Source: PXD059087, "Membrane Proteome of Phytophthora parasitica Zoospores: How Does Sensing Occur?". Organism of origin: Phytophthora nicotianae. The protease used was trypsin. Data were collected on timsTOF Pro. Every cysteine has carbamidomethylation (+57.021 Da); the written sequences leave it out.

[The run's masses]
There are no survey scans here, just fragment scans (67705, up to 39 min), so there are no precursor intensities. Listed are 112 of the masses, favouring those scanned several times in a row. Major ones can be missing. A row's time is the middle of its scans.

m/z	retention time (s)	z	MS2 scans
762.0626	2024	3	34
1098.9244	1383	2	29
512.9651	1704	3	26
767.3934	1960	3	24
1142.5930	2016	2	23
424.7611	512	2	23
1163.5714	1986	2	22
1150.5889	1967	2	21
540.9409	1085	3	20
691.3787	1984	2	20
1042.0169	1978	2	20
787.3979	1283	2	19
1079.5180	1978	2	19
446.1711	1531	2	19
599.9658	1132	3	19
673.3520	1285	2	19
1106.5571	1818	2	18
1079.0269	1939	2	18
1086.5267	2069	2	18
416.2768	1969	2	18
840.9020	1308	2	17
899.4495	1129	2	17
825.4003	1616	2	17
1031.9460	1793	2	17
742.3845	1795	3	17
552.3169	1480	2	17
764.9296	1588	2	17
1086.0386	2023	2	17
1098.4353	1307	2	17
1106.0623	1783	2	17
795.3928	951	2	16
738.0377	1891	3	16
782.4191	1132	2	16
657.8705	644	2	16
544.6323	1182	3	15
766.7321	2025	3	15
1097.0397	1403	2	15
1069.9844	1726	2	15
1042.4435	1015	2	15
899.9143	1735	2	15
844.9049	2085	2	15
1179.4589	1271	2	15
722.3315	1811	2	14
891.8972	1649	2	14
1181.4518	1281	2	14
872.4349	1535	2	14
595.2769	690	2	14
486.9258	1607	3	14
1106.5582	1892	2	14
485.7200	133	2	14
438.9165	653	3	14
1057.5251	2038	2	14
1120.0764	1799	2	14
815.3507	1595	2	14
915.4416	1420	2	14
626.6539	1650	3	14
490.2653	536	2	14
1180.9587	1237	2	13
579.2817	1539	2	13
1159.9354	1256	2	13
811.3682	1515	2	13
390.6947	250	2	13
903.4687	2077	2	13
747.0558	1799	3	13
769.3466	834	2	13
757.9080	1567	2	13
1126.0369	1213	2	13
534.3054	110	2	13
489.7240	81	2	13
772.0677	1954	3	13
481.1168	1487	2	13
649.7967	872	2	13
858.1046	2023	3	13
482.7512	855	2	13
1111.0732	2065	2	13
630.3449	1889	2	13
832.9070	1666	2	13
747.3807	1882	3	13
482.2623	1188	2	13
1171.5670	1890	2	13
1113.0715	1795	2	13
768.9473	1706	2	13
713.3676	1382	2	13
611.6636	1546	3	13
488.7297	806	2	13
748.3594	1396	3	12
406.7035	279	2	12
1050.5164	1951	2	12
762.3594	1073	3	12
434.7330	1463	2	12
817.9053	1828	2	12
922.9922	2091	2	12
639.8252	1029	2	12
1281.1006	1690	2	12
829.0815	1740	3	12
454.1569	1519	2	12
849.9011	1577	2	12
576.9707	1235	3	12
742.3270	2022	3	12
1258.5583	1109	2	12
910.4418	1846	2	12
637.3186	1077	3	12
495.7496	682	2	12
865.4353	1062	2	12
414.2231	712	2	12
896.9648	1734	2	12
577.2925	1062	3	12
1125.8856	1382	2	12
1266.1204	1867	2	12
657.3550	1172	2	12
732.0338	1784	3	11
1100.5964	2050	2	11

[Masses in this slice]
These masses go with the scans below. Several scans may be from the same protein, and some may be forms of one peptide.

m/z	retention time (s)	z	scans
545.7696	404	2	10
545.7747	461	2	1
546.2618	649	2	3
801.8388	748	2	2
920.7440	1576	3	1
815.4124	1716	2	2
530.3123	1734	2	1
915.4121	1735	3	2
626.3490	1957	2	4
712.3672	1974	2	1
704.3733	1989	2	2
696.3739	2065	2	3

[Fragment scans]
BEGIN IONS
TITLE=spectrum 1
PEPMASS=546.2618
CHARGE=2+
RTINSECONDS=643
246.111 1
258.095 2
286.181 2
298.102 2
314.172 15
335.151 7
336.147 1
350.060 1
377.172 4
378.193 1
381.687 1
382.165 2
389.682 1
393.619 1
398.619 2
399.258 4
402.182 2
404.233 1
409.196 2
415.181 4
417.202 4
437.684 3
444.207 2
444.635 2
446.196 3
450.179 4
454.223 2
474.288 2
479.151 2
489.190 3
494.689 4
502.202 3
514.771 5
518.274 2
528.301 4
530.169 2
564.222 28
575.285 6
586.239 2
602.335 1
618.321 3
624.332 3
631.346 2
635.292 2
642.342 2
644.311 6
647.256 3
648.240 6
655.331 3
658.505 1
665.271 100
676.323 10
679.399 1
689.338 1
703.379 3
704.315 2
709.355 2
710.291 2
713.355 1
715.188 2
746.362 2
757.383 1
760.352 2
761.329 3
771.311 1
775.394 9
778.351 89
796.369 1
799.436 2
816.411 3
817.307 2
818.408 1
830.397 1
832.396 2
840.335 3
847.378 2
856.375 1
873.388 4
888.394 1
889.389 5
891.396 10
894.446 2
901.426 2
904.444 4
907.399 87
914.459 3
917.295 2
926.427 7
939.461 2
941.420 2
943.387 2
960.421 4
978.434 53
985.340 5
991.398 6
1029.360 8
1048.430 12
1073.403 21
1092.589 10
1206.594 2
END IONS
What each peak is:
- 335.151: y2
- 450.179: y3
- 564.222: y4
- 665.271: y5
- 778.351: y6
- 389.682: y6^2
- 907.399: y7
- 978.434: y8
- 314.172: b3
- 528.301: b5
- 642.342: b6
- 757.383: b7
- 647.256: y5-H2O
- 648.240: y5-NH3
- 761.329: y6-NH3
- 889.389: y7-H2O
- 960.421: y8-H2O
- 624.332: b6-H2O
- 286.181: a3
Rank 1: LAQ[+0.9840]ITNDCR
Confidence in the match: 99%
Competing matches: -
Protein: Actin-depolymerizing factor (AM587_10014269, W2IRR1)

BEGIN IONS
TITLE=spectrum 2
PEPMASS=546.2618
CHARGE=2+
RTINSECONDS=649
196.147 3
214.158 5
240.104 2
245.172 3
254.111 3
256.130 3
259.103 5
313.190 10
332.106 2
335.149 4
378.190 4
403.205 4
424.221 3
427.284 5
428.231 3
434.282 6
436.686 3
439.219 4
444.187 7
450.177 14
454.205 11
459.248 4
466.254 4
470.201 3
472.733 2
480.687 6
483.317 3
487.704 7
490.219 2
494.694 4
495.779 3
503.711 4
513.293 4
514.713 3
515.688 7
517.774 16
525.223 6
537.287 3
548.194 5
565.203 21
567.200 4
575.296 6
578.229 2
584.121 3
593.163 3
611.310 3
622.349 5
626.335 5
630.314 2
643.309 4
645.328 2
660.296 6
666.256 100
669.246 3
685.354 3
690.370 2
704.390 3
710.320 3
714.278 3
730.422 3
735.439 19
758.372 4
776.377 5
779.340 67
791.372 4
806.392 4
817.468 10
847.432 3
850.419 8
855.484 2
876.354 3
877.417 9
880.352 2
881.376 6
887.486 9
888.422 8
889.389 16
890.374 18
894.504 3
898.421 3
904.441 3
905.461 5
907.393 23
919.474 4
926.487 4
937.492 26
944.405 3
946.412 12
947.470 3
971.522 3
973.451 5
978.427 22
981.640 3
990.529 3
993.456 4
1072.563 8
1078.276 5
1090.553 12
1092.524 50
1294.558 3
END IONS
The same precursor as scan 1 and at about the same time. A modification may sit on another residue here, which would move the fragments between the two sites. Recurring here: that scan's y2, y3, y7 and y8.
What each peak is:
- 335.149: y2
- 450.177: y3
- 565.203: y4
- 666.256: y5
- 779.340: y6
- 907.393: y7
- 454.205: y7^2
- 978.427: y8
- 313.190: b3
- 889.389: y7-H2O
- 890.374: y7-NH3
Rank 1: LAQITN[+0.9840]DCR
Confidence in the match: 99%
Competing matches: -
Protein: Actin-depolymerizing factor (AM587_10014269, W2IRR1)

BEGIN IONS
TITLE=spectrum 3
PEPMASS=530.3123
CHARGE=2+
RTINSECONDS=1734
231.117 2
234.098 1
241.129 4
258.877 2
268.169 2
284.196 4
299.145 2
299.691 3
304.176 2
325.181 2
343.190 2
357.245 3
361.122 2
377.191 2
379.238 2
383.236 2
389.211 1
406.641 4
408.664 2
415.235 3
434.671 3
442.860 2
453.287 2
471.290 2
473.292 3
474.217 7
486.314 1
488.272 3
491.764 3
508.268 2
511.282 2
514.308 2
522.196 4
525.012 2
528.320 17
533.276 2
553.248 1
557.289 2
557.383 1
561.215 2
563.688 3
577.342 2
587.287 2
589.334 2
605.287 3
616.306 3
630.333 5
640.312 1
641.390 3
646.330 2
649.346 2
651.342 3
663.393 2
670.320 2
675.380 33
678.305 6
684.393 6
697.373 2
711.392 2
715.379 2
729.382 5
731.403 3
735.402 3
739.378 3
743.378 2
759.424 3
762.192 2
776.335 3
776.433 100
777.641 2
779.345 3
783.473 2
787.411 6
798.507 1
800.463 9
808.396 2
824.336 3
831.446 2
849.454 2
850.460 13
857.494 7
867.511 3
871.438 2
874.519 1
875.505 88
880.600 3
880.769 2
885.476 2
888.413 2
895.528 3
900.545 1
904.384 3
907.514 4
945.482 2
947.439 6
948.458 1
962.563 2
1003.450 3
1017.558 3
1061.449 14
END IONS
What each peak is:
- 357.245: y3
- 471.290: y4
- 528.320: y5
- 675.380: y6
- 776.433: y7
- 875.505: y8
- 284.196: b3
- 589.334: b6
- 511.282: y5-NH3
- 857.494: y8-H2O
- 514.308: b5-H2O
Rank 1: AIVTFGNPLK
Confidence in the match: 99%
Competing matches: -
Protein: Cutin hydrolase (AM587_10017389, A0A0W8D4Y5)

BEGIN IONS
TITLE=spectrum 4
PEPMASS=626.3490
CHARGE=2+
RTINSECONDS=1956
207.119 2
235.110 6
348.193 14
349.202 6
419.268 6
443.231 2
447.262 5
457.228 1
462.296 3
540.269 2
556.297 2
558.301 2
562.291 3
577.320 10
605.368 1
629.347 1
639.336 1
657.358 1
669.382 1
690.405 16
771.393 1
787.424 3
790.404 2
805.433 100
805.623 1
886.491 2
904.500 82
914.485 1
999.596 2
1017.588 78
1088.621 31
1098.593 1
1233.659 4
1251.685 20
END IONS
What each peak is:
- 462.296: y4
- 577.320: y5
- 690.405: y6
- 805.433: y7
- 904.500: y8
- 1017.588: y9
- 1088.621: y10
- 235.110: b2
- 348.193: b3
- 447.262: b4
- 562.291: b5
- 790.404: b7
- 787.424: y7-H2O
- 886.491: y8-H2O
- 657.358: b6-H2O
- 419.268: a4
- 1251.685: parent
- 457.228: internal-DLDL
Rank 1: YALVDLDLTTK
Confidence in the match: 99%
Competing matches: -
Protein: Actin-depolymerizing factor (AM587_10014269, W2IRR1)

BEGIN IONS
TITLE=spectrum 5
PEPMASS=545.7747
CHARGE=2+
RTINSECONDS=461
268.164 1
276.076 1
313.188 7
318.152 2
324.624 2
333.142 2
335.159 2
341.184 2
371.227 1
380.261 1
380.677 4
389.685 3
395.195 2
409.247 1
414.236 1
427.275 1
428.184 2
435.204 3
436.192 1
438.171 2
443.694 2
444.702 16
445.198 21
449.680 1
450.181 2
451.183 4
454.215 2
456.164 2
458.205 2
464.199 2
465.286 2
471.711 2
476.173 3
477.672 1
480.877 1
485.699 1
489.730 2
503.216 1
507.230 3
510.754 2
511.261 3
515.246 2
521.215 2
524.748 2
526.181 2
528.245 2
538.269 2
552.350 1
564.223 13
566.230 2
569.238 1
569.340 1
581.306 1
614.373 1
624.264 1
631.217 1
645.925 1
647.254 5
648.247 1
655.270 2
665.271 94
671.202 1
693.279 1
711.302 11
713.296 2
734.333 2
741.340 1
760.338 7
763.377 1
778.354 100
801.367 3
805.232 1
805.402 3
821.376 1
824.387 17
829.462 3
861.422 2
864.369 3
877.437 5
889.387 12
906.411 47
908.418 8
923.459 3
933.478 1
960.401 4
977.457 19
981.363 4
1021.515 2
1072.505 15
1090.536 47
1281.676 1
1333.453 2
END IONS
Relative to scan 1, this peptide measures about 0.97 Da lighter. Recurring here: scan 1's y3, y4, y5, y6 and y6^2. Moved by the same mass: scan 1's y7 to 906.411, y8 to 977.457.
What each peak is:
- 450.181: y3
- 564.223: y4
- 665.271: y5
- 333.142: y5^2
- 778.354: y6
- 389.685: y6^2
- 906.411: y7
- 977.457: y8
- 313.188: b3
- 647.254: y5-H2O
- 648.247: y5-NH3
- 324.624: y5-NH3^2
- 760.338: y6-H2O
- 380.677: y6-H2O^2
- 889.387: y7-NH3
- 444.702: y7-H2O^2
- 445.198: y7-NH3^2
- 409.247: b4-NH3
- 1090.536: parent
- 414.236: internal-AQIT
Rank 1: LAQITNDCR
Confidence in the match: 99%
Competing matches: -
Protein: Actin-depolymerizing factor (AM587_10014269, W2IRR1)

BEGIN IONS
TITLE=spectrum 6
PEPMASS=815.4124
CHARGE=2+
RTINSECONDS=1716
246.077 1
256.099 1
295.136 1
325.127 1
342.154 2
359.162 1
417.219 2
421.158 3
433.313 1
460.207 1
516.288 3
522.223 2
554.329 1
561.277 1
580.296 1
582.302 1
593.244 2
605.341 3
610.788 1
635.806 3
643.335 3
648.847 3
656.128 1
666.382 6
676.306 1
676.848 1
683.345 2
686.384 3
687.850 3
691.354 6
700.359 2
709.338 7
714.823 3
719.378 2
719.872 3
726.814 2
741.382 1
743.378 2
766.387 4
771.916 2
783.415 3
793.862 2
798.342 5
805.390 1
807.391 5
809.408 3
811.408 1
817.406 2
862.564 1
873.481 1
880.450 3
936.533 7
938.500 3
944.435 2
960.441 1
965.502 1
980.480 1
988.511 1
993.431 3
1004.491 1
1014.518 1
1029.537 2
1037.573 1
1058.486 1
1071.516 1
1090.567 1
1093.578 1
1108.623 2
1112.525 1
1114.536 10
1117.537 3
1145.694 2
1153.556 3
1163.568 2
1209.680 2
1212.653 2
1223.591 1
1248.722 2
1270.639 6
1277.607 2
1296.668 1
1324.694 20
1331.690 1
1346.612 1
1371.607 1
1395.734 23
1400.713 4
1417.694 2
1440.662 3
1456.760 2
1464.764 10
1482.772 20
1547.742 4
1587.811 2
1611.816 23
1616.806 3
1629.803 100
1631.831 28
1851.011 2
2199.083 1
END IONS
What each peak is:
- 421.158: y4
- 593.244: y6
- 944.435: y9
- 1114.536: y11
- 1270.639: y13
- 709.338: y14^2
- 417.219: b4
- 516.288: b5
- 686.384: b7
- 936.533: b9
- 1037.573: b10
- 1108.623: b11
- 1209.680: b12
- 605.341: b12^2
- 1324.694: b13
- 1395.734: b14
- 1482.772: b15
- 1464.764: b15-H2O
- 783.415: parent-CH4SO^2
Rank 1: VLM[+15.9949]GVGIHLTATDASE
Confidence in the match: 99%
Competing matches: -
Protein: Actin-depolymerizing factor (AM587_10014269, W2IRR1)

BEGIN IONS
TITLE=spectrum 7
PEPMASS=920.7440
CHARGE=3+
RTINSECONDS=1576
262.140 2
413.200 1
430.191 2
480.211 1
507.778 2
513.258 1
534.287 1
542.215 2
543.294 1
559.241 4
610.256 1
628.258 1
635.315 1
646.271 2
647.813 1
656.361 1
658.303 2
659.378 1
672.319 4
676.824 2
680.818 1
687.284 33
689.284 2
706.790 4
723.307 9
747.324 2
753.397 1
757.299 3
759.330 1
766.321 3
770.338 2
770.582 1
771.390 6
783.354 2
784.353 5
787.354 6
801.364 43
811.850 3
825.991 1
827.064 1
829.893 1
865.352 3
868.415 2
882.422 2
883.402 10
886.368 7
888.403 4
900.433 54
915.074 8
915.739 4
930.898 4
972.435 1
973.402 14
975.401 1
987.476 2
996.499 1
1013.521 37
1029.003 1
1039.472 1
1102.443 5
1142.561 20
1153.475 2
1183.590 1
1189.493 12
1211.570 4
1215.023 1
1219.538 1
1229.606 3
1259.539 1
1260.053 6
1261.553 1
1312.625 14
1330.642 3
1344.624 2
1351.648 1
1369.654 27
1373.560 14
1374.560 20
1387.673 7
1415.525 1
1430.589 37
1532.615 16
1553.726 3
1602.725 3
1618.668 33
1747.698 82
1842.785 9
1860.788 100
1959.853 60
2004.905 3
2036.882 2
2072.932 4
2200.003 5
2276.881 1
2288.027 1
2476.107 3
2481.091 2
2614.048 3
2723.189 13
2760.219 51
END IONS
What each peak is:
- 262.140: y2
- 480.211: y4
- 723.307: y6
- 886.368: y7
- 973.402: y8
- 1102.443: y9
- 1373.560: y12
- 687.284: y12^2
- 1430.589: y13
- 766.321: y14^2
- 1618.668: y15
- 1747.698: y16
- 1860.788: y17
- 930.898: y17^2
- 1959.853: y18
- 2072.932: y19
- 2288.027: y21
- 1259.539: y23^2
- 801.364: b7
- 900.433: b8
- 1013.521: b9
- 1142.561: b10
- 1229.606: b11
- 1330.642: b12
- 1387.673: b13
- 706.790: y13-H2O^2
- 757.299: y14-H2O^2
- 865.352: y16-H2O^2
- 1842.785: y17-H2O
- 542.215: b5-H2O
- 783.354: b7-H2O
- 882.422: b8-H2O
- 883.402: b8-NH3
- 996.499: b9-NH3
- 1211.570: b11-H2O
- 1312.625: b12-H2O
- 1369.654: b13-H2O
- 1553.726: b15-H2O
- 2481.091: b23-H2O
- 915.074: parent-NH3^3
- 2760.219: parent
- 1374.560: y12 isotope
Rank 1: IEDDSQIVIESTGPSSESYQDM[+15.9949]ADK
Confidence in the match: 99%
Competing matches: -
Protein: Actin-depolymerizing factor (AM587_10014269, W2IRR1)

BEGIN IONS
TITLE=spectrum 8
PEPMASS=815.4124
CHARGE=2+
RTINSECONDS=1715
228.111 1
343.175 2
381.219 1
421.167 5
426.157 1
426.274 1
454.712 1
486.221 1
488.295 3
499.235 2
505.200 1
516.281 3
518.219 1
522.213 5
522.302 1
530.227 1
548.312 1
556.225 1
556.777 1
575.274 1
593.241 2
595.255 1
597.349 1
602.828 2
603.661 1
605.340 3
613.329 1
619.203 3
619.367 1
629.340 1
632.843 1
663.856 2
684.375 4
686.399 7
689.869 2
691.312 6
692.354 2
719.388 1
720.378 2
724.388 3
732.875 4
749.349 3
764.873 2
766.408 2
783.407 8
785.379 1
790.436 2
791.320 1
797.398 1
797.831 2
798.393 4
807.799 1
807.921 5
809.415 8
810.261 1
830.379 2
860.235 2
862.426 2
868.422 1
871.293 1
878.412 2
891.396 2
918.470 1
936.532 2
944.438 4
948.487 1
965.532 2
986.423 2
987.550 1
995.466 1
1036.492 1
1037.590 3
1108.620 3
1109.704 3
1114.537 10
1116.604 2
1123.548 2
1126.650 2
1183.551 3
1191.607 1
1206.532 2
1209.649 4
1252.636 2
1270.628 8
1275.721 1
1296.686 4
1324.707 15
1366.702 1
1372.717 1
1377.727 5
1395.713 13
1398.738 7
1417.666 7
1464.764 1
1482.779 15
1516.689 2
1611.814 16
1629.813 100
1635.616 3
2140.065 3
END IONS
Same precursor as scan 6 and at about the same time. Recurring here: scan 6's b12^2, b13, b14, b15, y6, y9, y11 and y13.
What each peak is:
- 522.213: y5
- 593.241: y6
- 944.438: y9
- 1114.537: y11
- 1270.628: y13
- 1417.666: y14
- 516.281: b5
- 686.399: b7
- 936.532: b9
- 1037.590: b10
- 1108.620: b11
- 1209.649: b12
- 605.340: b12^2
- 1324.707: b13
- 1395.713: b14
- 1482.779: b15
- 1252.636: y13-H2O
- 1377.727: b14-H2O
- 1464.764: b15-H2O
- 732.875: b15-H2O^2
- 1629.813: parent
Rank 1: VLM[+15.9949]GVGIHLTATDASE
Confidence in the match: 99%
Competing matches: -
Protein: Actin-depolymerizing factor (AM587_10014269, W2IRR1)

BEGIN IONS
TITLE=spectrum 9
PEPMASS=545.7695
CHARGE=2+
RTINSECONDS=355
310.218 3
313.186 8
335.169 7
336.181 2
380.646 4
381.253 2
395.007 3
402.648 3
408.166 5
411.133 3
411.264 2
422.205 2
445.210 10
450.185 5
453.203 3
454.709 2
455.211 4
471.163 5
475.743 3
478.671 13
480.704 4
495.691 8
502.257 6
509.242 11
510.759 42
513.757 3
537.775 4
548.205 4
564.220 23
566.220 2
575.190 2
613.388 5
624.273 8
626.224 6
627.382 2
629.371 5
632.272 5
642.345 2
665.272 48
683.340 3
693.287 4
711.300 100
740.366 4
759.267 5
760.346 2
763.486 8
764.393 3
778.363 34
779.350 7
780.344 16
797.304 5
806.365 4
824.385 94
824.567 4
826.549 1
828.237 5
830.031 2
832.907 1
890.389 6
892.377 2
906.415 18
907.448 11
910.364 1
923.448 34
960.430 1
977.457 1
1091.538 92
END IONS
Same precursor as scan 5, but 2 min earlier. Shared peaks include that scan's b3, y3, y4, y5, y6, y7 and y8.
What each peak is:
- 450.185: y3
- 564.220: y4
- 665.272: y5
- 778.363: y6
- 906.415: y7
- 977.457: y8
- 313.186: b3
- 760.346: y6-H2O
- 960.430: y8-NH3
Rank 1: LAQITNDCR
Confidence in the match: 99%
Competing matches: -
Protein: Actin-depolymerizing factor (AM587_10014269, W2IRR1)

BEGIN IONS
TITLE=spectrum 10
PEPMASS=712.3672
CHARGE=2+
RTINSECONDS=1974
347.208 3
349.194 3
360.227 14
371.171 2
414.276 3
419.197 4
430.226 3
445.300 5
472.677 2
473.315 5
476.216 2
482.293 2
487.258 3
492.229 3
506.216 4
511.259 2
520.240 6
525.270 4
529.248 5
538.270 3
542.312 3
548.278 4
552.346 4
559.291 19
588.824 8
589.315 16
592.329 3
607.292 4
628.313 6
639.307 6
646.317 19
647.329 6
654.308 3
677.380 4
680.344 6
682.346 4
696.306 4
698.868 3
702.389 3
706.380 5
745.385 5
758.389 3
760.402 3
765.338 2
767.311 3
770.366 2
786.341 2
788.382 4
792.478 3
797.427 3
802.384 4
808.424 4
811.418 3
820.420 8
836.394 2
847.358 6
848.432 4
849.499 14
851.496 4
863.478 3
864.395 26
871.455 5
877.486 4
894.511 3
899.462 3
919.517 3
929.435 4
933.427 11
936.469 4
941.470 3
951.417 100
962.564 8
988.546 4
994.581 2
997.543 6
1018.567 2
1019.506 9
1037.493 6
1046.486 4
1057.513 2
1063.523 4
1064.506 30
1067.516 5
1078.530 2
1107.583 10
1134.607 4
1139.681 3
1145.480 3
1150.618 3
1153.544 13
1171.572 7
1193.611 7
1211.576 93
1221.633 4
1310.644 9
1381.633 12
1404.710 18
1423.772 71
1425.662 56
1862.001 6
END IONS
What each peak is:
- 347.208: y3
- 559.291: y5
- 646.317: y6
- 864.395: y7
- 951.417: y8
- 476.216: y8^2
- 1064.506: y9
- 1211.576: y10
- 1310.644: y11
- 360.227: b3
- 473.315: b4
- 628.313: y6-H2O
- 847.358: y7-NH3
- 933.427: y8-H2O
- 1046.486: y9-H2O
- 760.402: b6-H2O
- 419.197: internal-LSW[+31.9898]
Rank 1: IVFLSW[+31.9898]SPDTAR
Confidence in the match: 90%
Competing matches: -
Protein: Actin-depolymerizing factor (AM587_10014269, W2IRR1)

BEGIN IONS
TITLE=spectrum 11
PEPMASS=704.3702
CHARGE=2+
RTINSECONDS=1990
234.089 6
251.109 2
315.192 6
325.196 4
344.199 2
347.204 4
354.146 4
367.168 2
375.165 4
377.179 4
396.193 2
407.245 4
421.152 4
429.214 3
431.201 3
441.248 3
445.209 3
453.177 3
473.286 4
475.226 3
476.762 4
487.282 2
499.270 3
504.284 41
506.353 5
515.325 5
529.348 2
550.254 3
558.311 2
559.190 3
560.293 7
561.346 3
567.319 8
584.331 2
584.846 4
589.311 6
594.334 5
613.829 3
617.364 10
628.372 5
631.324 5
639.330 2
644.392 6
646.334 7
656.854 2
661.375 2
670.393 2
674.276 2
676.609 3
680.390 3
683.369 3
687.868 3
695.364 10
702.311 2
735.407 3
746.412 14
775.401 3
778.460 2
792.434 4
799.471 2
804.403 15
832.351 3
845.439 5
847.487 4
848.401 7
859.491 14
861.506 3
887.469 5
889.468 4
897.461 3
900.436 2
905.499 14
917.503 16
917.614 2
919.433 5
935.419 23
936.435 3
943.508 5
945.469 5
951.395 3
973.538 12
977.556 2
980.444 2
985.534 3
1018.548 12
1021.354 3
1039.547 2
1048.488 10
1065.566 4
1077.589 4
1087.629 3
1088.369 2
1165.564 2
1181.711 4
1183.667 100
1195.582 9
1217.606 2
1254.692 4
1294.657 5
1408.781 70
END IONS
What each peak is:
- 347.204: y3
- 848.401: y7
- 935.419: y8
- 1048.488: y9
- 1195.582: y10
- 1294.657: y11
- 445.209: y4-NH3
- 695.364: parent-H2O^2
Rank 1: IVFLSW[+15.9949]SPDTAR
Confidence in the match: 25%
Competing matches: IVFLSWSP[+15.9949]DTAR (confidence 15%)
Positional isomers that this scan does not fully resolve.
Protein: Actin-depolymerizing factor (AM587_10014269, W2IRR1), if the peptide is right

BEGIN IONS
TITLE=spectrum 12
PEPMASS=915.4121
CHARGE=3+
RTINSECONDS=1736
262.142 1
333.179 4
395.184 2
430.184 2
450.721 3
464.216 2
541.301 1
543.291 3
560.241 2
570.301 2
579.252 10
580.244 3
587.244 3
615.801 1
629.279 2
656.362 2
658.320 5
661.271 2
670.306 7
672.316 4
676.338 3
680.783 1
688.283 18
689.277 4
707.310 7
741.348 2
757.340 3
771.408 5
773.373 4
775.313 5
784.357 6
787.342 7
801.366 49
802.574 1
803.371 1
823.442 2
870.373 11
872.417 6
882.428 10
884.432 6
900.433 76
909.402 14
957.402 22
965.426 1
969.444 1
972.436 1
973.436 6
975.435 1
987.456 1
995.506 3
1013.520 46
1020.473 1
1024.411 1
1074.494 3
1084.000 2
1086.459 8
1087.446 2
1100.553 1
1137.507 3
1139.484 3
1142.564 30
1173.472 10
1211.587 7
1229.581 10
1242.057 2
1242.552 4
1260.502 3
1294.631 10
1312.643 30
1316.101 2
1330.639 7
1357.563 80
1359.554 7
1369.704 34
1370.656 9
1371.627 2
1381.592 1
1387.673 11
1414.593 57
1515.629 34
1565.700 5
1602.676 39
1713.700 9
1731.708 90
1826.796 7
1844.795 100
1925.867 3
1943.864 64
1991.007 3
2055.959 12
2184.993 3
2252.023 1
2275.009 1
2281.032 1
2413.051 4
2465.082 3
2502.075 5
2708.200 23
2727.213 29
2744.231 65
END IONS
Relative to scan 7, the neutral mass is about 16.00 Da lighter. The peaks in common include scan 7's b7, b8, b9, b10, b11, b12, b13 and y2. Shifted by that mass: that scan's y4 to 464.216, y6 to 707.310, y7 to 870.373, y8 to 957.402, y9 to 1086.459.
What each peak is:
- 262.142: y2
- 333.179: y3
- 464.216: y4
- 579.252: y5
- 707.310: y6
- 870.373: y7
- 957.402: y8
- 1086.459: y9
- 1173.472: y10
- 587.244: y10^2
- 1260.502: y11
- 1357.563: y12
- 1414.593: y13
- 1515.629: y14
- 1602.676: y15
- 1731.708: y16
- 1844.795: y17
- 1943.864: y18
- 972.436: y18^2
- 2184.993: y20
- 2502.075: y23
- 688.283: b6
- 801.366: b7
- 900.433: b8
- 1013.520: b9
- 1142.564: b10
- 1229.581: b11
- 1330.639: b12
- 1387.673: b13
- 2281.032: b21
- 1713.700: y16-H2O
- 1826.796: y17-H2O
- 1925.867: y18-H2O
- 1020.473: y19-NH3^2
- 1084.000: y20-H2O^2
- 1242.552: y23-H2O^2
- 882.428: b8-H2O
- 995.506: b9-H2O
- 1211.587: b11-H2O
- 1312.643: b12-H2O
- 1370.656: b13-NH3
- 2465.082: b23-H2O
- 773.373: a7
- 909.402: parent-H2O^3
- 2744.231: parent
Rank 1: IEDDSQIVIESTGPSSESYQDMADK
Confidence in the match: 99%
Competing matches: -
Protein: Actin-depolymerizing factor (AM587_10014269, W2IRR1)

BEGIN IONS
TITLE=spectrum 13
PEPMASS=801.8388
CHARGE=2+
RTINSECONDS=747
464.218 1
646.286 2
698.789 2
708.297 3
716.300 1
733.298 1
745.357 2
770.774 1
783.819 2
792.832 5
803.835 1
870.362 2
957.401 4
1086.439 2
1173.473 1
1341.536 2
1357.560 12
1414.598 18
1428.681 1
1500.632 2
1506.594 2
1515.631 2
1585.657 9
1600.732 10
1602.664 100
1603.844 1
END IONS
Compared with scan 12, this peptide measures about 1141.55 Da lighter. Recurring here: that scan's y4, y7, y8, y9, y10, y12, y13 and y14.
What each peak is:
- 464.218: y4
- 870.362: y7
- 957.401: y8
- 1086.439: y9
- 1173.473: y10
- 1357.560: y12
- 1414.598: y13
- 1515.631: y14
- 733.298: b8
- 1341.536: b13
- 698.789: y13-H2O^2
- 792.832: parent-H2O^2
- 1602.664: parent
Rank 1: STGPSSESYQDMADK
Confidence in the match: 99%
Competing matches: -
Protein: Actin-depolymerizing factor (AM587_10014269, W2IRR1)

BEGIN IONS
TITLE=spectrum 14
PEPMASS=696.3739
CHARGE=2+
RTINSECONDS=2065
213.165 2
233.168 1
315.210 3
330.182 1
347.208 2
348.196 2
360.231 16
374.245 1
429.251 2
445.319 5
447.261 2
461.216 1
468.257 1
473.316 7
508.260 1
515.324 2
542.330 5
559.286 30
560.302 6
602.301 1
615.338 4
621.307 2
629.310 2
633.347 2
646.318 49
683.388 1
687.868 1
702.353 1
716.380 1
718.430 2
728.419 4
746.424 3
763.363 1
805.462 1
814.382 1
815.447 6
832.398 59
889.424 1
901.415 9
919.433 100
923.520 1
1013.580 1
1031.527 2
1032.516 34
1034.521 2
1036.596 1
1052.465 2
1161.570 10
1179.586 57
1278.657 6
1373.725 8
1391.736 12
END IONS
Compared with scan 10, this peptide measures about 31.99 Da lighter. Recurring here: that scan's b3, b4, y3, y5 and y6. Moved by the same mass: that scan's y7 to 832.398, y8 to 919.433, y9 to 1032.516, y10 to 1179.586, y11 to 1278.657.
What each peak is:
- 347.208: y3
- 559.286: y5
- 646.318: y6
- 832.398: y7
- 919.433: y8
- 1032.516: y9
- 1179.586: y10
- 1278.657: y11
- 360.231: b3
- 473.316: b4
- 746.424: b6
- 330.182: y3-NH3
- 814.382: y7-H2O
- 901.415: y8-H2O
- 1161.570: y10-H2O
- 542.330: b5-H2O
- 728.419: b6-H2O
- 815.447: b7-H2O
- 445.319: a4
- 718.430: a6
- 687.868: parent-NH3^2
- 1391.736: parent
- 348.196: internal-FLS
- 447.261: internal-VFLS
Rank 1: IVFLSWSPDTAR
Confidence in the match: 99%
Competing matches: -
Protein: Actin-depolymerizing factor (AM587_10014269, W2IRR1)

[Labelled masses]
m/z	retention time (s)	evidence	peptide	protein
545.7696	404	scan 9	LAQITNDCR	Actin-depolymerizing factor (W2IRR1)
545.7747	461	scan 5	LAQITNDCR	Actin-depolymerizing factor (W2IRR1)
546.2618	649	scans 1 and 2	LAQ[+0.9840]ITNDCR	Actin-depolymerizing factor (W2IRR1)
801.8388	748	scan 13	STGPSSESYQDMADK	Actin-depolymerizing factor (W2IRR1)
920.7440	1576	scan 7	IEDDSQIVIESTGPSSESYQDM[+15.9949]ADK	Actin-depolymerizing factor (W2IRR1)
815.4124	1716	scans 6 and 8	VLM[+15.9949]GVGIHLTATDASE	Actin-depolymerizing factor (W2IRR1)
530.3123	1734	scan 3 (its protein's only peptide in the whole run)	AIVTFGNPLK	Cutin hydrolase (A0A0W8D4Y5) (rests on one peptide)
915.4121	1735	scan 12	IEDDSQIVIESTGPSSESYQDMADK	Actin-depolymerizing factor (W2IRR1)
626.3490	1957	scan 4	YALVDLDLTTK	Actin-depolymerizing factor (W2IRR1)
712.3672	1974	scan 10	IVFLSW[+31.9898]SPDTAR	Actin-depolymerizing factor (W2IRR1)
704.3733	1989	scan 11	IVFLSW[+15.9949]SPDTAR (only a guess)	Actin-depolymerizing factor (W2IRR1), if the peptide is right
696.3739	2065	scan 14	IVFLSWSPDTAR	Actin-depolymerizing factor (W2IRR1)

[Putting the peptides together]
- Scans 1, 2, 4, 5, 6, 7, 8, 9, 10, 12, 13 and 14: 6 peptides of Actin-depolymerizing factor (AM587_10014269, W2IRR1). These scans cover residues 34-78, 86-97 and 114-129 of its 143 residues. Scan 11 may belong here too.